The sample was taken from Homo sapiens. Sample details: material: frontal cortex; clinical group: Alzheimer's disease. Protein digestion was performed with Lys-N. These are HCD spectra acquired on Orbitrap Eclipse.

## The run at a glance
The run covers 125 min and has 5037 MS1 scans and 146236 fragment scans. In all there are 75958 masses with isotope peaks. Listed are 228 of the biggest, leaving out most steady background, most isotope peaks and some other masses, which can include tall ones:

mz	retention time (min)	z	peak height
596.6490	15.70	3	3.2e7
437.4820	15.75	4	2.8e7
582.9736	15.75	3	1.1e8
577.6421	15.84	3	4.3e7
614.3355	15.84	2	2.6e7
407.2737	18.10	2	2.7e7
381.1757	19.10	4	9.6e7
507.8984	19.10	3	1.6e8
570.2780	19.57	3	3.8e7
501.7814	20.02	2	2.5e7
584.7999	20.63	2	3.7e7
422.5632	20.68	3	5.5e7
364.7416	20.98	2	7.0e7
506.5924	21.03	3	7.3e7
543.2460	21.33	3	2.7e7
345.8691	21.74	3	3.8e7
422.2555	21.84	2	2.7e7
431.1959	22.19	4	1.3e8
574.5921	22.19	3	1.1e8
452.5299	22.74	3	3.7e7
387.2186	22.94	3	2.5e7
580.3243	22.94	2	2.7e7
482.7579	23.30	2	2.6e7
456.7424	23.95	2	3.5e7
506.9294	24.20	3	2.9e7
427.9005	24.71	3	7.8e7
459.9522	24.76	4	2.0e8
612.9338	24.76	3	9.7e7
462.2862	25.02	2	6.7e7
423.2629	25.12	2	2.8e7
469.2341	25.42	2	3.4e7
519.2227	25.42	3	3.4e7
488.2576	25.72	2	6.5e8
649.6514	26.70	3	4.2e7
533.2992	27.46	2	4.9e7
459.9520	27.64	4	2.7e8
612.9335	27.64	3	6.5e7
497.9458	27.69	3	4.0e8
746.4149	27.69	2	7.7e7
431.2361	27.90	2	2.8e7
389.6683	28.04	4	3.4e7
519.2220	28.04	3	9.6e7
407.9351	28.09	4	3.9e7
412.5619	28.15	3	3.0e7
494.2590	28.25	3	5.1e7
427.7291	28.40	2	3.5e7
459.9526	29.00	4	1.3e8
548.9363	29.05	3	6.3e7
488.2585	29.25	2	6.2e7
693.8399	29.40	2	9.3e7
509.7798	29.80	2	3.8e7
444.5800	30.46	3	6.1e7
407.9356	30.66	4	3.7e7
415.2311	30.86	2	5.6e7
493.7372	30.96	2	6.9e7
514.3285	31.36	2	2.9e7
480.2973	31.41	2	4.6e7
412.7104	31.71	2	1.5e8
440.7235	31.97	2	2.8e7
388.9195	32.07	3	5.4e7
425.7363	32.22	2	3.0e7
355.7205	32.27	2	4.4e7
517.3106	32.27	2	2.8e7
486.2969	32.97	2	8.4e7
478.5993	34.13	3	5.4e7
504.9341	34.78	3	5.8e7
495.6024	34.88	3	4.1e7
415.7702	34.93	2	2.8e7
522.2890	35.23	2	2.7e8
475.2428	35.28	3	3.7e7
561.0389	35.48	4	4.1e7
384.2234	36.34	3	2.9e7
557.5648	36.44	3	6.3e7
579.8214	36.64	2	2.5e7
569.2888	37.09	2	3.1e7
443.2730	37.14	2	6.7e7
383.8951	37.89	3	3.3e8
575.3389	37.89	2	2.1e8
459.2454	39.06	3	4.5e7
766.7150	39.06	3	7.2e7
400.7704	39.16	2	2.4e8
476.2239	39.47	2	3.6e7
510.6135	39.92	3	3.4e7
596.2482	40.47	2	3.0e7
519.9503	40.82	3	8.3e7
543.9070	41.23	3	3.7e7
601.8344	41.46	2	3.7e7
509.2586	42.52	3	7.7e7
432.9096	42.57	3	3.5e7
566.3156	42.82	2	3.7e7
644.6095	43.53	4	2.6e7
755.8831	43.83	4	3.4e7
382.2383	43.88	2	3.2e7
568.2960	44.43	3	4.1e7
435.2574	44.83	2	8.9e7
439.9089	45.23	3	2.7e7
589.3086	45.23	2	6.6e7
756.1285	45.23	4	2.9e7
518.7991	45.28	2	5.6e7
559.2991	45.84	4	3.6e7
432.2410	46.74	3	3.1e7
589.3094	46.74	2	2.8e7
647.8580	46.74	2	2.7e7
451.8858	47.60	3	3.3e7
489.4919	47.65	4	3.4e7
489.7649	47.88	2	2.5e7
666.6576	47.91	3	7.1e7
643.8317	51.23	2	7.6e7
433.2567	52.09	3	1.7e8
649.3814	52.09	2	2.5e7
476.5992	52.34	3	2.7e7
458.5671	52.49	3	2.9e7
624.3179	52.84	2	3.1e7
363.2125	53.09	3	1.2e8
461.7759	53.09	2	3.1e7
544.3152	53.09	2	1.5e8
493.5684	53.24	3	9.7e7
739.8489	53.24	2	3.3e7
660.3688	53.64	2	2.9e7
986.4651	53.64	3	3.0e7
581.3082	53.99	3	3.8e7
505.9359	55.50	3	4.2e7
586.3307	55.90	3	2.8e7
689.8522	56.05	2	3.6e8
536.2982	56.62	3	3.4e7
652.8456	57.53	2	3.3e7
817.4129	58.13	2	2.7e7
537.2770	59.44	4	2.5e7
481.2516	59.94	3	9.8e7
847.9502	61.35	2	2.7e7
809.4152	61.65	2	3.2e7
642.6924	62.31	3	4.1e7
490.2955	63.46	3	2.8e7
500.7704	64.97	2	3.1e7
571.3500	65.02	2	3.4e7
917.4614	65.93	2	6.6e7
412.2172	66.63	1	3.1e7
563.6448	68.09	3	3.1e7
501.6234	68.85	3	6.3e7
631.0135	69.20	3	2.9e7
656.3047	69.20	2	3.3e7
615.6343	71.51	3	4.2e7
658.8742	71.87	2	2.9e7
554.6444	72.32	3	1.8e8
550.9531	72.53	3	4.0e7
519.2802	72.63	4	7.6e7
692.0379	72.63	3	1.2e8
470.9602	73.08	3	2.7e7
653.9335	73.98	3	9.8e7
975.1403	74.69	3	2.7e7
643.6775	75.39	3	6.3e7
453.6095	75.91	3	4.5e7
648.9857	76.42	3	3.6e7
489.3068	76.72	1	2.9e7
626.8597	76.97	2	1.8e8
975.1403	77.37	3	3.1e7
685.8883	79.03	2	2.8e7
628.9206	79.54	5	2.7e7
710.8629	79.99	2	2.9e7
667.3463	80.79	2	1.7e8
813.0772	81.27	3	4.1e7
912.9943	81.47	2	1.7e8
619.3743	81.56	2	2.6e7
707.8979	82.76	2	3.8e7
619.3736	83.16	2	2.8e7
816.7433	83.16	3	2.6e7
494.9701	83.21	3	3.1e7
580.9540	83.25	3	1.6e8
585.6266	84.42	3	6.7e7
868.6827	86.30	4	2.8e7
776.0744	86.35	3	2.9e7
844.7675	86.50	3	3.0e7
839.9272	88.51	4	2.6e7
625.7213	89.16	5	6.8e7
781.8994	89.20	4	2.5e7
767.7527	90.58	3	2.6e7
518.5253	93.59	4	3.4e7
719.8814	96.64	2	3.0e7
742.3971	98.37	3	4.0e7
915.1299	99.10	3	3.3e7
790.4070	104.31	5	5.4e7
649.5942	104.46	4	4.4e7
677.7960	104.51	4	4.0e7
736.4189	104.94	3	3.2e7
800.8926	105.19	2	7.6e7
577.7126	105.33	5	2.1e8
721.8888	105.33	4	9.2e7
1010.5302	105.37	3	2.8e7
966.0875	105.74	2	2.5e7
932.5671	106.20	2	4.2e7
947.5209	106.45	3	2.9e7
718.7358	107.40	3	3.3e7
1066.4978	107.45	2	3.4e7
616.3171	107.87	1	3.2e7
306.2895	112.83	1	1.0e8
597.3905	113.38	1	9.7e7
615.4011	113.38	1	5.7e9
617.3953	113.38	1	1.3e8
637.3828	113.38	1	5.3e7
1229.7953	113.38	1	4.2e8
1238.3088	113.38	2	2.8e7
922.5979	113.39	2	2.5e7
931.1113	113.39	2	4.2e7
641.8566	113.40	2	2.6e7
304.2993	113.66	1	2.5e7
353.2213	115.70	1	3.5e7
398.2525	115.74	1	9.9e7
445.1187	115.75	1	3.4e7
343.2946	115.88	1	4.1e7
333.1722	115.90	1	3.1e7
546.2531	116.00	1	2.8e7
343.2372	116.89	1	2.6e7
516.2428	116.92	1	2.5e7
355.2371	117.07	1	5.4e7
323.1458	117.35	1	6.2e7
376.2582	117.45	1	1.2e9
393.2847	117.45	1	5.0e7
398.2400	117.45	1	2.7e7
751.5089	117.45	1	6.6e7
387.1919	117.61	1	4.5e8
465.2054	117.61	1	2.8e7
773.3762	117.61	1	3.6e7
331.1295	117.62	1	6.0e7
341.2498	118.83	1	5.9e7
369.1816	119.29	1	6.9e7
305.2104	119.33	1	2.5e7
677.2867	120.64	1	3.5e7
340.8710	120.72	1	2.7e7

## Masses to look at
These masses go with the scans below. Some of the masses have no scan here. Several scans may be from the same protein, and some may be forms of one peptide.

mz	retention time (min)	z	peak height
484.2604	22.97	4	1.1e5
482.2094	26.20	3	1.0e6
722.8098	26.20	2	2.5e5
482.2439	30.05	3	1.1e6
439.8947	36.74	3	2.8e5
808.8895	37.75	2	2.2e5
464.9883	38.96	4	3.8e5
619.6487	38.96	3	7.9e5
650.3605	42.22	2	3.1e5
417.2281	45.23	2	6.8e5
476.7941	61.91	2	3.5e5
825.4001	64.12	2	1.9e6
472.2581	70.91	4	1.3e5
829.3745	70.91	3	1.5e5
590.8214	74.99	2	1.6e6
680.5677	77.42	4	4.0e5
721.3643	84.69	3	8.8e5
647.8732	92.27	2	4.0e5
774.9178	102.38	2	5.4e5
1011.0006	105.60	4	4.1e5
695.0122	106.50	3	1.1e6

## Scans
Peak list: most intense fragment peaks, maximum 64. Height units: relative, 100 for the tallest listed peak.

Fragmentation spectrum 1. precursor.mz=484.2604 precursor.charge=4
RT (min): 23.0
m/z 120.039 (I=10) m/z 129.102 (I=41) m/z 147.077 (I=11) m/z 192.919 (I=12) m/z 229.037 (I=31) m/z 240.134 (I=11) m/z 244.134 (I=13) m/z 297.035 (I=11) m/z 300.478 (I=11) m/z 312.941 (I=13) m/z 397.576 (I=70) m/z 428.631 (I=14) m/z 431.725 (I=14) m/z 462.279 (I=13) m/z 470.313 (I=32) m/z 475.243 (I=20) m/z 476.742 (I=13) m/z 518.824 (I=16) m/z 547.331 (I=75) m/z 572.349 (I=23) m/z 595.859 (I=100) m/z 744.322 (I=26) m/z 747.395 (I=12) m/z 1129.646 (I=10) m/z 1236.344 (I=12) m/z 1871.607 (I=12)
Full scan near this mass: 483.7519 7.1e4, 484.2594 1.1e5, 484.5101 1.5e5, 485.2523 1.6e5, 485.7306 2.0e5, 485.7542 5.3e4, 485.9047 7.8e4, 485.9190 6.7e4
Top candidate: KENAGEDPGLARQAPKPR
Estimated probability: 60%
Matched peaks: y11^2 = 595.859, y10^2 = 547.331, y11^3 = 397.576, b7 = 744.322, y9^2 = 518.824, y8^2 = 462.279, b2-H2O = 240.134

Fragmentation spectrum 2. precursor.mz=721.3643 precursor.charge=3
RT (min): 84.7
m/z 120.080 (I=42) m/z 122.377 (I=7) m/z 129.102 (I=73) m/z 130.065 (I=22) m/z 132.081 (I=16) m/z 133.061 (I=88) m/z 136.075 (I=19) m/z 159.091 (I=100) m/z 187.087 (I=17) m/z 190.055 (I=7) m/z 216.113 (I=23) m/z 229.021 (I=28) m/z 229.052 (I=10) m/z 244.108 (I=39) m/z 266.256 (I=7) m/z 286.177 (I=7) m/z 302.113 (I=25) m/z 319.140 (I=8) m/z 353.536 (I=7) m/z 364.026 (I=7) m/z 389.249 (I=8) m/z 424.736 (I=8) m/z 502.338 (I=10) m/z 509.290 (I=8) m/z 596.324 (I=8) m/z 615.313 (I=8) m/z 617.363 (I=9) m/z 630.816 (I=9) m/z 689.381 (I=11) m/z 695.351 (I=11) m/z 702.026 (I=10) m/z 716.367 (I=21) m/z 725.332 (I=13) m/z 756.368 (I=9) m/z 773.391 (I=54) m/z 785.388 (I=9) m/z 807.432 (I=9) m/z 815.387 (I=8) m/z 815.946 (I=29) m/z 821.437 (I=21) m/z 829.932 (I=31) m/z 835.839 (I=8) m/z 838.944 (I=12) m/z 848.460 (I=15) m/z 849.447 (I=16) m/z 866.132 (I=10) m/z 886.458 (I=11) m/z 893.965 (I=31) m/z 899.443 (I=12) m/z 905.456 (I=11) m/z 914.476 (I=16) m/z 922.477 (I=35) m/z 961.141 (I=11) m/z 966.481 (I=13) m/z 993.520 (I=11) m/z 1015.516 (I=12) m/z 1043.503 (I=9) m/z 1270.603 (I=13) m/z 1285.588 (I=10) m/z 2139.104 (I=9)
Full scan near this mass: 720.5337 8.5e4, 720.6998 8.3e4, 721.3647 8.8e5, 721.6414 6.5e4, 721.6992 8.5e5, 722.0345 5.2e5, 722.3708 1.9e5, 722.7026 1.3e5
Top candidate: KFLIDGFPRNQDNLQGWN
Estimated probability: 99%
Matched peaks: Imm-W = 159.091, y1 = 133.061, b13^2 = 773.391, Imm-F = 120.080, int(GW) = 244.108, b16^2 = 922.477, b15^2 = 893.965, b14^2 = 829.932, y2-NH3 = 302.113, int(GW-CO) = 216.113, b12^2 = 716.367, int(PRNQDN) = 725.332, b17^2 = 1015.516, b4 = 502.338, b5 = 617.363, y2 = 319.140, b3 = 389.249

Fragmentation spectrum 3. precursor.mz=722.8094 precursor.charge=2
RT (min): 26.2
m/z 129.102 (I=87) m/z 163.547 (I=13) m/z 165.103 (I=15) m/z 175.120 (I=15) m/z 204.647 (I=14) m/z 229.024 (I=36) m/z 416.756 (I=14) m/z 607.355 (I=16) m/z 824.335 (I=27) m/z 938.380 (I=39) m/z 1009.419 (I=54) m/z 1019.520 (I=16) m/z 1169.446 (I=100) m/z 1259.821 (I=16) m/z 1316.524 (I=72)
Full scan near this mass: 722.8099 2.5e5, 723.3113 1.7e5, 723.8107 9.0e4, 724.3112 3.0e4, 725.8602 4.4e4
Top candidate: KFC(cam)ANTC(cam)VEC(cam)R
Estimated probability: 99%
Matched peaks: y9 = 1169.446, y10 = 1316.524, y8 = 1009.419, y7 = 938.380, y6 = 824.335, y1 = 175.120

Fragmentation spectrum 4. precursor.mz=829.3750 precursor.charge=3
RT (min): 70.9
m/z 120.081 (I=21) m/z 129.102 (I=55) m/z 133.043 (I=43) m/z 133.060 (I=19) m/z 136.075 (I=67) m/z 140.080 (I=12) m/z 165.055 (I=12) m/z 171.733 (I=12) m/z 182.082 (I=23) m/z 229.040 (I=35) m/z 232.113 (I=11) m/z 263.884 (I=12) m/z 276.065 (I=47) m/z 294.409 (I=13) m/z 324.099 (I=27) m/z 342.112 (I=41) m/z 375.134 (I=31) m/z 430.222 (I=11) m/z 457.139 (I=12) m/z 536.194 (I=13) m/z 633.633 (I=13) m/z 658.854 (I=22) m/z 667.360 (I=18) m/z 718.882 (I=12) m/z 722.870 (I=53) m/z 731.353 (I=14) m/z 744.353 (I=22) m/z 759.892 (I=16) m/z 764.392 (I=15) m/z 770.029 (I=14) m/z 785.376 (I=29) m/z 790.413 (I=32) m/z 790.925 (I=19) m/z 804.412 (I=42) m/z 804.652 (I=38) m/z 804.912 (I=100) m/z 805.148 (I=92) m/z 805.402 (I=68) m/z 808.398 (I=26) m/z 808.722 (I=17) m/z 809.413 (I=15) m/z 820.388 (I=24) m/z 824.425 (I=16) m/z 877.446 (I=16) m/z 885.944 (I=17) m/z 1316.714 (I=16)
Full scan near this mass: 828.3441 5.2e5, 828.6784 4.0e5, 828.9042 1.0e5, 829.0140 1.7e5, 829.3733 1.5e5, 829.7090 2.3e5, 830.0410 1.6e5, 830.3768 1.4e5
Top candidate: KLAGQRFTAVEDQYYC(cam)VDC(cam)Y
Estimated probability: 90%
Matched peaks: Imm-Y = 136.075, b13^2 = 722.870, Imm-C(cam) = 133.043, b14^2 = 804.412, y2 = 342.112, int(C(cam)VD) = 375.134, y2-H2O = 324.099, y1 = 182.082, b12^2 = 658.854, Imm-F = 120.081, b15^2 = 885.944, b12 = 1316.714, b15-NH3^2 = 877.446, y3 = 457.139

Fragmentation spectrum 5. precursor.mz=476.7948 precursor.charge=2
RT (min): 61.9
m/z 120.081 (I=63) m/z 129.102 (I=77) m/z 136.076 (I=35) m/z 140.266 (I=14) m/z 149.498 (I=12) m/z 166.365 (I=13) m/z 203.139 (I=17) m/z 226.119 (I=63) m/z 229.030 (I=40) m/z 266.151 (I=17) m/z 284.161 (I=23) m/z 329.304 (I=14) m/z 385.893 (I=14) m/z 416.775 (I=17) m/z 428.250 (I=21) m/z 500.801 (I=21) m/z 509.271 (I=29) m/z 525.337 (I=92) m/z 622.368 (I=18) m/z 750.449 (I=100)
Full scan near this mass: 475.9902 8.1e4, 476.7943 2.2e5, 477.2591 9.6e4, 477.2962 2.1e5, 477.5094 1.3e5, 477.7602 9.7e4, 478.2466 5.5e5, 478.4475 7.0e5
Top candidate: KLPSVPQIA
Estimated probability: 90%
Matched peaks: b7 = 750.449, b5 = 525.337, int(PSVPQ) = 509.271, int(PSV) = 284.161, y4 = 428.250, int(PSV-H2O) = 266.151, y2 = 203.139

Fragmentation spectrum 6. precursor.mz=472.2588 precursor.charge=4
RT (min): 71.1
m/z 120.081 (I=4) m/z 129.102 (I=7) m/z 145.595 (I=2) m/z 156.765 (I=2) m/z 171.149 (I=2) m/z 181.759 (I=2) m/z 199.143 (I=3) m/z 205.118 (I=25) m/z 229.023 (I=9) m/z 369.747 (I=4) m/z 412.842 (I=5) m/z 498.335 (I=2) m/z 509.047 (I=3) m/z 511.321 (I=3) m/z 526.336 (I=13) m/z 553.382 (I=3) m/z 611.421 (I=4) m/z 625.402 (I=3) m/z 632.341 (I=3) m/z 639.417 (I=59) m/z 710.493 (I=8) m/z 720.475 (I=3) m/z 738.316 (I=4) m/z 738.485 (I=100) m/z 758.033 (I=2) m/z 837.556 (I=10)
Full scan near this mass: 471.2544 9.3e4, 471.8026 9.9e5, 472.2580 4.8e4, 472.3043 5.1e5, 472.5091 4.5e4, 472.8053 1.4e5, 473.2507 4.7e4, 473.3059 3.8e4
Top candidate: KAALLQLLAQHQPQDDP
Estimated probability: 60%
Matched peaks: b7 = 738.485, a7 = 710.493, b7^2 = 369.747, b7-H2O = 720.475, b6 = 625.402

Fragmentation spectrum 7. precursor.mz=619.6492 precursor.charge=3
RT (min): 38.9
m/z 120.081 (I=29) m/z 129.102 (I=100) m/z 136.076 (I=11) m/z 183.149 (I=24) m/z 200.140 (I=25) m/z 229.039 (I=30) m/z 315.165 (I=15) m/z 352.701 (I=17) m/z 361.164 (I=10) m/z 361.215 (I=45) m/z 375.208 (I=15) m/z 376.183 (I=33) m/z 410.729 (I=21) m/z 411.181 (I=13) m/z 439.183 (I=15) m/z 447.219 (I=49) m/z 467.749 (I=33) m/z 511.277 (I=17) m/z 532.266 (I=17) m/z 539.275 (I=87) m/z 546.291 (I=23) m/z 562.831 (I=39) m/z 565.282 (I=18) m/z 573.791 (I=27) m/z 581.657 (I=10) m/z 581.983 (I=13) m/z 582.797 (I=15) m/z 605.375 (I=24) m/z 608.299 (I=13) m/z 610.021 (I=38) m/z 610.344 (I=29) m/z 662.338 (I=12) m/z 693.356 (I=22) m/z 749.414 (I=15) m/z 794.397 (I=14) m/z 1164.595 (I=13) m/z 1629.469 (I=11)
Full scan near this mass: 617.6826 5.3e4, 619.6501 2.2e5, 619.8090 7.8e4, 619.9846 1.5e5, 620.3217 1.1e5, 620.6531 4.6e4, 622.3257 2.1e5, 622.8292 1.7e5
Top candidate: KC(cam)LHPLANETFVAKDN
Estimated probability: 99%
Matched peaks: b4 = 539.275, y4 = 447.219, b8^2 = 467.749, y3 = 376.183, Imm-F = 120.081, b10-H2O^2 = 573.791, int(AK) = 200.140, y5 = 546.291, y6 = 693.356, b7^2 = 410.729, a4 = 511.277, b9^2 = 532.266, int(AKD) = 315.165, b6^2 = 375.208, b10^2 = 582.797, b6 = 749.414, y7 = 794.397, int(C(cam)LH) = 411.181, b10 = 1164.595

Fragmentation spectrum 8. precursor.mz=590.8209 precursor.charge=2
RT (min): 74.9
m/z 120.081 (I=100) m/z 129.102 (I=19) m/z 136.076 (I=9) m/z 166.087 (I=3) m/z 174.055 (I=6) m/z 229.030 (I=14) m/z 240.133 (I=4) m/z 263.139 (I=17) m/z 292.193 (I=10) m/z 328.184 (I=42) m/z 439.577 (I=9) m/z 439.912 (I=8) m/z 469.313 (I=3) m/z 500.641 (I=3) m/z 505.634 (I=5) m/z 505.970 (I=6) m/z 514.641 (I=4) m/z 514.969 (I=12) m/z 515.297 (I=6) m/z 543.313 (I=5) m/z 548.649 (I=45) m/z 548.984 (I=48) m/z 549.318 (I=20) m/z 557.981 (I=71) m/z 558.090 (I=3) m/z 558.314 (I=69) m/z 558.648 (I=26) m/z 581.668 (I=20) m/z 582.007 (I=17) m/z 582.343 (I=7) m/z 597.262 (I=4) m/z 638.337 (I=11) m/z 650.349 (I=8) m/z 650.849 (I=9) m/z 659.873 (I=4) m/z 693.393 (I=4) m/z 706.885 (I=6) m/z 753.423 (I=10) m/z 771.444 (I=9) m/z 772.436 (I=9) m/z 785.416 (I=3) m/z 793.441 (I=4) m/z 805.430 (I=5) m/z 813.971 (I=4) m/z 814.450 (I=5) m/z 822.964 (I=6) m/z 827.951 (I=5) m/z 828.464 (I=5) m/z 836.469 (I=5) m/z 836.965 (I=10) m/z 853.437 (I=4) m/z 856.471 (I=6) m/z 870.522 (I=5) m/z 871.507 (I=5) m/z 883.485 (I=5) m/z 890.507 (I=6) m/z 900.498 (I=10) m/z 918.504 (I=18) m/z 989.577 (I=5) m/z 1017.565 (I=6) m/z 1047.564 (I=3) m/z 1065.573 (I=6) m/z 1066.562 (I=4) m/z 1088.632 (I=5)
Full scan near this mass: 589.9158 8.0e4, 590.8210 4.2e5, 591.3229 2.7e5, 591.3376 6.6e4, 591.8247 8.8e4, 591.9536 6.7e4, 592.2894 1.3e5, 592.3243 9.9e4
Top candidate: KQVIGTGSFFP
Estimated probability: 90%
Matched peaks: Imm-F = 120.081, b9 = 918.504, y2 = 263.139, b9-H2O = 900.498, b8-H2O = 753.423, b10 = 1065.573, a9 = 890.507, b2-NH3 = 240.133, b10-H2O = 1047.564, b4 = 469.313

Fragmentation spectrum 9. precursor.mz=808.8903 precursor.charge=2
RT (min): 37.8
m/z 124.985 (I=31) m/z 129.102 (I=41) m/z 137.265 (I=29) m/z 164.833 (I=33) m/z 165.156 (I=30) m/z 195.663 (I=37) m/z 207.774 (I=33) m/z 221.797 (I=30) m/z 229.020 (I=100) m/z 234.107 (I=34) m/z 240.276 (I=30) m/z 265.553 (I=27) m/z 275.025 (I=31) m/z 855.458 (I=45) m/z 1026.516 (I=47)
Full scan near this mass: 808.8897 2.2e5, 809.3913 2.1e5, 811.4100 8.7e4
Top candidate: KVEQLGAEGNVEESQ
Estimated probability: 60%
Matched peaks: b10 = 1026.516, b8 = 855.458, y2 = 234.107

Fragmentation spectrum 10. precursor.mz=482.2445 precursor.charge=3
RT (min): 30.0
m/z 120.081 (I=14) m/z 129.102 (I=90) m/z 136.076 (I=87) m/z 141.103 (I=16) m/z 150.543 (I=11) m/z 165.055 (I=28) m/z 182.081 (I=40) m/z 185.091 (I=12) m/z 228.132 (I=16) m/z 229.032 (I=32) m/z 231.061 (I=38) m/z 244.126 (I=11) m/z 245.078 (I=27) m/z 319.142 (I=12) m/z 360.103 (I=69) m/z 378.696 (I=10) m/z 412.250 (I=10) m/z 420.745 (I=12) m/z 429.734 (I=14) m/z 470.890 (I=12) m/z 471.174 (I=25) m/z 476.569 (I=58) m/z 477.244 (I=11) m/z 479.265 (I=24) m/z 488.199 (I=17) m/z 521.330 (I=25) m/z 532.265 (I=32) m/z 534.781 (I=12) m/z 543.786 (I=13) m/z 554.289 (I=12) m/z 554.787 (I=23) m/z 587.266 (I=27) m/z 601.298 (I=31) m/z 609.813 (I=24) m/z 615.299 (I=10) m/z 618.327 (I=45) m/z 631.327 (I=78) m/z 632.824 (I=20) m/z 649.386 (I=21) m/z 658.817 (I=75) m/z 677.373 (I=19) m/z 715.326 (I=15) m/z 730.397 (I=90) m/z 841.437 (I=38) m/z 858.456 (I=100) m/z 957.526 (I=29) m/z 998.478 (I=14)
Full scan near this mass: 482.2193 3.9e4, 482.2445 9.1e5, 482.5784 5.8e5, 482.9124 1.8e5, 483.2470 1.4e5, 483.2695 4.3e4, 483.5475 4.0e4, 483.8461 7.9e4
Top candidate: KDDEVQVVRGHY
Estimated probability: 99%
Matched peaks: y7 = 858.456, y6 = 730.397, Imm-Y = 136.076, y5 = 631.327, y11^2 = 658.817, int(DDE) = 360.103, precursor-NH3^3 = 476.569, y1 = 182.081, y7-NH3 = 841.437, int(DD) = 231.061, y4 = 532.265, y10^2 = 601.298, y8 = 957.526, b5 = 587.266, int(DE) = 245.078, b4-NH3 = 471.174, y8^2 = 479.265, b10-H2O^2 = 554.787, b4 = 488.199, int(VQ) = 228.132, b6 = 715.326, y7^2 = 429.734, y9^2 = 543.786, y2 = 319.142, y9-H2O^2 = 534.781, b2 = 244.126

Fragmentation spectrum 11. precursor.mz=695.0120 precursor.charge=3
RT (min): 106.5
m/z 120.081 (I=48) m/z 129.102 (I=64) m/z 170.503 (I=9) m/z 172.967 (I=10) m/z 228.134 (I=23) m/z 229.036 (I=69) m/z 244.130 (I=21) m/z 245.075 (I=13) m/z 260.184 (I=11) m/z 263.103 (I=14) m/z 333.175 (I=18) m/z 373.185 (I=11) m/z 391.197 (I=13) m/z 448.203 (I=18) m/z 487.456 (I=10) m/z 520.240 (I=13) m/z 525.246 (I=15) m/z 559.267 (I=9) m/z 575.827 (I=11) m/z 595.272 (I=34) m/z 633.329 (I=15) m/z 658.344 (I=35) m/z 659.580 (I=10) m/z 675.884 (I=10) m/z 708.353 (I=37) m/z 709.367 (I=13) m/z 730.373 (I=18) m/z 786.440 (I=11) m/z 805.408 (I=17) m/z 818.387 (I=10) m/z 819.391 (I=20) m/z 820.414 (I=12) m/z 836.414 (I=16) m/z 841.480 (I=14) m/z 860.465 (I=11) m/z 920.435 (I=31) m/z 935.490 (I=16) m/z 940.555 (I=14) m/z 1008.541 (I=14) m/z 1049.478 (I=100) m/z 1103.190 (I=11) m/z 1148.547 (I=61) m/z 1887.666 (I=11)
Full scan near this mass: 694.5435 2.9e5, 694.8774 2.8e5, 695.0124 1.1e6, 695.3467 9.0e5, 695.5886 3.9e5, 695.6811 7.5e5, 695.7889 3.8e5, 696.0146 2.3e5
Top candidate: KSVDEVFDEVVQIFDKEG
Estimated probability: 99%
Matched peaks: b9 = 1049.478, b10 = 1148.547, Imm-F = 120.081, y6 = 708.353, b6 = 658.344, y5 = 595.272, b8 = 920.435, int(VQ) = 228.134, int(DK) = 244.130, y7-NH3 = 819.391, y4 = 448.203, y3 = 333.175, b7 = 805.408, y7 = 836.414, y8 = 935.490, b9^2 = 525.246, int(FD) = 263.103, int(FDK) = 391.197, int(DE) = 245.075, int(FDKE) = 520.240, b5 = 559.267

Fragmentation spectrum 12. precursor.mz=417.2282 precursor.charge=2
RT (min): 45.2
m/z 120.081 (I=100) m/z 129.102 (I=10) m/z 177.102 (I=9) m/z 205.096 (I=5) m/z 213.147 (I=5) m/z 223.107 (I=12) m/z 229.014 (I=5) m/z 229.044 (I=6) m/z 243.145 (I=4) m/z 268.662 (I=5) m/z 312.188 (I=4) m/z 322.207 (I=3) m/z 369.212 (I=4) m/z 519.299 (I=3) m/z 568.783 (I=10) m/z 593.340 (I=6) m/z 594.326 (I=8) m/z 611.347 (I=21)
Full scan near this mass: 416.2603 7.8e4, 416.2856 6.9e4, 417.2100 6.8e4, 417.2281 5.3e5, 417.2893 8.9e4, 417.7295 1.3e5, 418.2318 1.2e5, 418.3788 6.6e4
Top candidate: KNPITGFG
Estimated probability: 85%
Matched peaks: Imm-F = 120.081, b6 = 611.347, y2 = 223.107, b6-NH3 = 594.326, b6-H2O = 593.340, b5-H2O^2 = 268.662, y2-H2O = 205.096, int(PITG) = 369.212, b2 = 243.145

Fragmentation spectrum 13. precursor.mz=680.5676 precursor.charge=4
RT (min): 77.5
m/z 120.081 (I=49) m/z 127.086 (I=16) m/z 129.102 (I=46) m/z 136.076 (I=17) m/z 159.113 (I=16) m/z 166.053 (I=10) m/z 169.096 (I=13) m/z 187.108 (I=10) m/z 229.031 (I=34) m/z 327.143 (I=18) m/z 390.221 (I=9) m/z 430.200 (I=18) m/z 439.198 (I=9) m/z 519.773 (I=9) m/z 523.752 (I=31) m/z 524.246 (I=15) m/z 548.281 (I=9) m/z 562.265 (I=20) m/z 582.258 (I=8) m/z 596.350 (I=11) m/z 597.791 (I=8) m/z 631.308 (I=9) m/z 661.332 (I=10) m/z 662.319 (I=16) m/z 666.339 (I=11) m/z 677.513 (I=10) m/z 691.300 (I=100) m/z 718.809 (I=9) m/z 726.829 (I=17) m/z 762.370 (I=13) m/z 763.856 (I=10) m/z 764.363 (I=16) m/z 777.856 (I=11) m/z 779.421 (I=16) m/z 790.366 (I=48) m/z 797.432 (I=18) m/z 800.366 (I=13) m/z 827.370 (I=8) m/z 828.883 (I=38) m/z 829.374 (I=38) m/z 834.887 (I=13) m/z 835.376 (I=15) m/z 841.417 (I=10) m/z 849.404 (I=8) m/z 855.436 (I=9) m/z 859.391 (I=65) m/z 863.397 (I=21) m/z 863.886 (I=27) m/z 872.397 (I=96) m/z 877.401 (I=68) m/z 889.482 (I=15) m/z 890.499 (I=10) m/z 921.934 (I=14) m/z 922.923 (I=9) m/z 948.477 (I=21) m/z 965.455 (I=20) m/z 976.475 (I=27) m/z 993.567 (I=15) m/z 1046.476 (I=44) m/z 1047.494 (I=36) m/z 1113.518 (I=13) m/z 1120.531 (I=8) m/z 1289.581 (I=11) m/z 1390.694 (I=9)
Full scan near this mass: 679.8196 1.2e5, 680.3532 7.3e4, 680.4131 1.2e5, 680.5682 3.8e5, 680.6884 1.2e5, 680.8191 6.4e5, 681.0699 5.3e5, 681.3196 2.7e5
Top candidate: (ac)-ARYEEVSVSGFEEFHRAVEQHNG
Estimated probability: 99%
Matched peaks: b5 = 691.300, y15^2 = 872.397, b7 = 877.401, b7-H2O = 859.391, Imm-F = 120.081, b6 = 790.366, b9-NH3 = 1046.476, y14^2 = 828.883, y9 = 1047.494, b9-NH3^2 = 523.752, y15-NH3^2 = 863.886, b8 = 976.475, y15-H2O^2 = 863.397, a8 = 948.477, y17^2 = 965.455, b4 = 562.265, b7-H2O^2 = 430.200, y3 = 327.143, y12^2 = 726.829, Imm-Y = 136.076, y11^2 = 662.319, int(VS-CO) = 159.113, y16^2 = 921.934, y13^2 = 800.366, int(VS-H2O) = 169.096, int(VS) = 187.108, b7^2 = 439.198, y10^2 = 597.791, b10 = 1120.531

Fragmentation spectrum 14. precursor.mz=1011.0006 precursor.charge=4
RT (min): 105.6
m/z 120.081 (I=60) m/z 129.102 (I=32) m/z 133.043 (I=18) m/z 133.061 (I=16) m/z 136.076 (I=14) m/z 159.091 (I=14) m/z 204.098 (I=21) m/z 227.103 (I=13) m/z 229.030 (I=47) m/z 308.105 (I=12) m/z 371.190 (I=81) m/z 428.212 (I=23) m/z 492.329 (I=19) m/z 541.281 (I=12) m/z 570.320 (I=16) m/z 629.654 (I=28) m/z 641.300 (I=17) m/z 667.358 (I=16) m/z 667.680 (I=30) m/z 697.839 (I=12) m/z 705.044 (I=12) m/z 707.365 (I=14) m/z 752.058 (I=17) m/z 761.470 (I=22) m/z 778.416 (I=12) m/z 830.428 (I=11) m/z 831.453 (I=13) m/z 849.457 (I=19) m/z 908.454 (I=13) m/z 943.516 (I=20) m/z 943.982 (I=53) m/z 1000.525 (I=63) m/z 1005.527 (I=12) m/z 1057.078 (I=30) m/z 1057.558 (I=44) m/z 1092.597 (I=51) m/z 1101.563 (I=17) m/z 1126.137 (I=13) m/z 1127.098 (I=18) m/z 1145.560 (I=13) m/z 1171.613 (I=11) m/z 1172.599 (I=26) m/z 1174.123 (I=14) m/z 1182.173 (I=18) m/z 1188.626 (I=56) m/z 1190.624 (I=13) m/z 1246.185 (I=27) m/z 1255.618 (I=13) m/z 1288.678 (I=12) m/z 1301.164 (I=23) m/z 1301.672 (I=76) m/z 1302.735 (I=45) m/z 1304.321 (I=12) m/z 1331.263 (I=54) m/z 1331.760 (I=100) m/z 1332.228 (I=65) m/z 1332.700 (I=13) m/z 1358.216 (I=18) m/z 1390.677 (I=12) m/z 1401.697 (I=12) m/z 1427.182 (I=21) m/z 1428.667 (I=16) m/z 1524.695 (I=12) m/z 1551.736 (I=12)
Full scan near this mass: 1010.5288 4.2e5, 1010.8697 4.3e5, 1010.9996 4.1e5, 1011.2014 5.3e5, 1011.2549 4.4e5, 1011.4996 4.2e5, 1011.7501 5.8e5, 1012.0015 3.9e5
Top candidate: KEAPDGC(cam)PDHVLRALGVALLAC(cam)FC(cam)SDPELAAHPQVLN
Estimated probability: 90%
Matched peaks: b19^2 = 1000.525, Imm-F = 120.081, y11 = 1188.626, b18^2 = 943.982, b21^2 = 1092.597, b20^2 = 1057.078, b18^3 = 629.654, b22^2 = 1172.599, b26^2 = 1427.182, y8 = 849.457, Imm-C(cam) = 133.043, y1 = 133.061, y5 = 570.320, b19^3 = 667.358, b17^2 = 908.454, b20^3 = 705.044, y13 = 1390.677, y7 = 778.416, y11-NH3 = 1171.613, b15^2 = 830.428

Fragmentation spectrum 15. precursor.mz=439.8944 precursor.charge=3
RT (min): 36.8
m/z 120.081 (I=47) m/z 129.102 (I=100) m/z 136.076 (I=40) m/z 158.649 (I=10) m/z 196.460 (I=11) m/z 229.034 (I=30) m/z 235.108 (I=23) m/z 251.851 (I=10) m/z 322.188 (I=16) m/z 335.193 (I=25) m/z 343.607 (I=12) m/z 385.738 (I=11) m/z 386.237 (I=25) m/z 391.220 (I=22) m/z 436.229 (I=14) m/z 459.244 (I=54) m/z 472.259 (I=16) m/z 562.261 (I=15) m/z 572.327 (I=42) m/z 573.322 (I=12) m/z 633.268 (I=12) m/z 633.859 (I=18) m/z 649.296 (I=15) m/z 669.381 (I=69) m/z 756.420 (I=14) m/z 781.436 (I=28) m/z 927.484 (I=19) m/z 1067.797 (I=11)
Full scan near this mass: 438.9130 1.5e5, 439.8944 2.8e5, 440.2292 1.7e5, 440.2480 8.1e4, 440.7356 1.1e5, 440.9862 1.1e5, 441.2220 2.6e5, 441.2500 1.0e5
Top candidate: KDFGNSPLHRF
Estimated probability: 99%
Matched peaks: y5 = 669.381, y3 = 459.244, Imm-F = 120.081, y4 = 572.327, y5^2 = 335.193, y8 = 927.484, y2 = 322.188, b6 = 649.296, b5 = 562.261, y6 = 756.420

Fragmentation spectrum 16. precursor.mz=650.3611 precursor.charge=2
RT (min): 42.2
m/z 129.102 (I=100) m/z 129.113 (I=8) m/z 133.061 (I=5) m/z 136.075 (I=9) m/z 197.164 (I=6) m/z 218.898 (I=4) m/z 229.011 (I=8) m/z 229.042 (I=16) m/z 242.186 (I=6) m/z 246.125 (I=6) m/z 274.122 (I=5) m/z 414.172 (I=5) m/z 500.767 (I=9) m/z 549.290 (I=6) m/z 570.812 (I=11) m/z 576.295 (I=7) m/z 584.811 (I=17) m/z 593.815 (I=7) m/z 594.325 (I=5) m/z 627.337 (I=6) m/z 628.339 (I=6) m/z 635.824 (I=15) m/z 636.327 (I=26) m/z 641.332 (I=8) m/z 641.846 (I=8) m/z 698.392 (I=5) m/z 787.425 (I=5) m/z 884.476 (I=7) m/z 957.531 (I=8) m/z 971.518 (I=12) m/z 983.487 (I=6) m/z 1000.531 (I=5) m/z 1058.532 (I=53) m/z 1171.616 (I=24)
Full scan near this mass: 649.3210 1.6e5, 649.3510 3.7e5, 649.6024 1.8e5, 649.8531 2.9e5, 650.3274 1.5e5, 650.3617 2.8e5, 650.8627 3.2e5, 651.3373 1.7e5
Top candidate: KLSSWQRNPAL
Estimated probability: 99%
Matched peaks: y9 = 1058.532, y10 = 1171.616, b10^2 = 584.811, b8^2 = 500.767, Imm-R = 129.113, precursor-NH3^2 = 641.846, y7 = 884.476, b10-NH3^2 = 576.295, b2 = 242.186, b8-NH3 = 983.487, b9^2 = 549.290, b8 = 1000.531, y6 = 698.392

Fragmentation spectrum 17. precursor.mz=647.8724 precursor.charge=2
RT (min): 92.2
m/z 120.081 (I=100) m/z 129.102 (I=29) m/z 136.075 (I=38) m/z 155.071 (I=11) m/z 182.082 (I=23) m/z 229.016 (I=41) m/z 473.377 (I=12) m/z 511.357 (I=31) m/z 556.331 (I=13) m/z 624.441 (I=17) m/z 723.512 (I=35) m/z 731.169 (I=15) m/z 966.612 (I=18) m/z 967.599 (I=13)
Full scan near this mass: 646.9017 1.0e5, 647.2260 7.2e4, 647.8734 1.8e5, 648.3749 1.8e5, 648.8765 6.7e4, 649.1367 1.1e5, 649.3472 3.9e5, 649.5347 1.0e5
Top candidate: KAVIVLVENFY
Estimated probability: 99%
Matched peaks: Imm-F = 120.081, Imm-Y = 136.075, b7 = 723.512, b5 = 511.357, y1 = 182.082, b9 = 966.612, b6 = 624.441

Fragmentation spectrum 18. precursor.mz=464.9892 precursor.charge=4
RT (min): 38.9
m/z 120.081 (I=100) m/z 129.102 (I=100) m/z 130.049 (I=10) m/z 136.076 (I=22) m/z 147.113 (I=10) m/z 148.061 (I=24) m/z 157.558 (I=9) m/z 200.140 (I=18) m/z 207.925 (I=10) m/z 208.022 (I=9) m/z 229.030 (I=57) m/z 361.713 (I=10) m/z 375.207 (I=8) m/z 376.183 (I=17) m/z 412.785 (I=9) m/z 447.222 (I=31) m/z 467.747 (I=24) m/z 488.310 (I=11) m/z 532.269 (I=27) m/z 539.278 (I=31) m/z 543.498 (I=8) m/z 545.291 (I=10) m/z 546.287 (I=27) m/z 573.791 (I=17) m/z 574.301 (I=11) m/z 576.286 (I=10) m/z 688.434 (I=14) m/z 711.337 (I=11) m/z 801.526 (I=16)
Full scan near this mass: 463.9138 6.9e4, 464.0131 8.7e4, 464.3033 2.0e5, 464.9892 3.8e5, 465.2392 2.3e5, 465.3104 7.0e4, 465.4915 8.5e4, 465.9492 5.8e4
Same neutral mass as scan 7, at another charge and at about the same time. Recurring here: scan 7's b4, b6^2, b8^2, b9^2, y3, y4 and y5.
Top candidate: KC(cam)LHPLANETFVAKDN
Estimated probability: 90%
Matched peaks: Imm-F = 120.081, y4 = 447.222, b4 = 539.278, b9^2 = 532.269, y5 = 546.287, b8^2 = 467.747, int(AK) = 200.140, b10-H2O^2 = 573.791, y3 = 376.183, b6^2 = 375.207

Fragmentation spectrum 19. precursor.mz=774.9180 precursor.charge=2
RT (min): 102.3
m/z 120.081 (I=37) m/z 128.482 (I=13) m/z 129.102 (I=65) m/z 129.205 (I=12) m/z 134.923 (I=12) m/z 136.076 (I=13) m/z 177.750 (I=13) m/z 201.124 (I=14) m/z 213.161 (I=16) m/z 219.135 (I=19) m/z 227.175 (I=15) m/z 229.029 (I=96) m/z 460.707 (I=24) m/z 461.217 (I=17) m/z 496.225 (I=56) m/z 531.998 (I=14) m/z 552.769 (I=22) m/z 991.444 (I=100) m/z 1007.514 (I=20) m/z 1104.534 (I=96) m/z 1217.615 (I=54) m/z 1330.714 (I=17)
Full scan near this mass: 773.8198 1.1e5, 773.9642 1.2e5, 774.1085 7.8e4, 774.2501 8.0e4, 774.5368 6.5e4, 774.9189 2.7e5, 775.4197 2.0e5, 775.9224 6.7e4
Top candidate: KNDSEQFAALLLVT
Estimated probability: 90%
Matched peaks: b9 = 991.444, b10 = 1104.534, b9^2 = 496.225, b11 = 1217.615, Imm-F = 120.081, b8^2 = 460.707, b10^2 = 552.769, y2 = 219.135, b12 = 1330.714, int(LV) = 213.161, int(LL) = 227.175, y2-H2O = 201.124

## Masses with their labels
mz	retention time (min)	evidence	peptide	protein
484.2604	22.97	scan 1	KENAGEDPGLARQAPKPR (uncertain)	DCD, a contaminant, if the peptide is right
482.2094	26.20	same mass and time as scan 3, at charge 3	KFC(cam)ANTC(cam)VEC(cam)R	FHL1
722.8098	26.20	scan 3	KFC(cam)ANTC(cam)VEC(cam)R	FHL1
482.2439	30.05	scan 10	KDDEVQVVRGHY	RPL26L1 (or a close relative)
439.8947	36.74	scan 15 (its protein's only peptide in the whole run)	KDFGNSPLHRF	PTBP2 (rests on one peptide)
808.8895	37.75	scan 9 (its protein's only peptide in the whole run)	KVEQLGAEGNVEESQ (uncertain)	LUC7L2, if the peptide is right (rests on one peptide)
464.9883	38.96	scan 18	KC(cam)LHPLANETFVAKDN	FHL1
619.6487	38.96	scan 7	KC(cam)LHPLANETFVAKDN	FHL1
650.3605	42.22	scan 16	KLSSWQRNPAL	NCDN
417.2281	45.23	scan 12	KNPITGFG	a variant or close relative of FHL1
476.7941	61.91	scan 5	KLPSVPQIA	RAP1GAP2
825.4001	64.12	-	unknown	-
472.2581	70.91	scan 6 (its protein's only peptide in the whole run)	KAALLQLLAQHQPQDDP (uncertain)	CDK13, if the peptide is right (rests on one peptide)
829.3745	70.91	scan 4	KLAGQRFTAVEDQYYC(cam)VDC(cam)Y	FHL1
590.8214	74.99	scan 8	KQVIGTGSFFP	FHL1
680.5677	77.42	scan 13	(ac)-ARYEEVSVSGFEEFHRAVEQHNG	TXNDC17
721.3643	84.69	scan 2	KFLIDGFPRNQDNLQGWN	CMPK1
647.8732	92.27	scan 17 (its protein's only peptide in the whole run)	KAVIVLVENFY	S100A16 (rests on one peptide)
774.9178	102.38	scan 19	KNDSEQFAALLLVT	NCDN
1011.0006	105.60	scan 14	KEAPDGC(cam)PDHVLRALGVALLAC(cam)FC(cam)SDPELAAHPQVLN	NCDN
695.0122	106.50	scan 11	KSVDEVFDEVVQIFDKEG	CMPK1

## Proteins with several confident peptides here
- Scans 2 and 11: 2 peptides of UMP-CMP kinase (CMPK1, P30085). These scans cover residues 88-105 and 179-196 of its 196 residues.
- Scans 3, 4, 7, 8, 12 and 18: 5 peptides of Four and a half LIM domains protein 1 (FHL1, Q13642) or of its close relatives.
- Scans 14, 16 and 19: 3 peptides of Neurochondrin (NCDN, Q9UBB6). These scans cover residues 47-60, 92-128 and 272-282 of its 729 residues.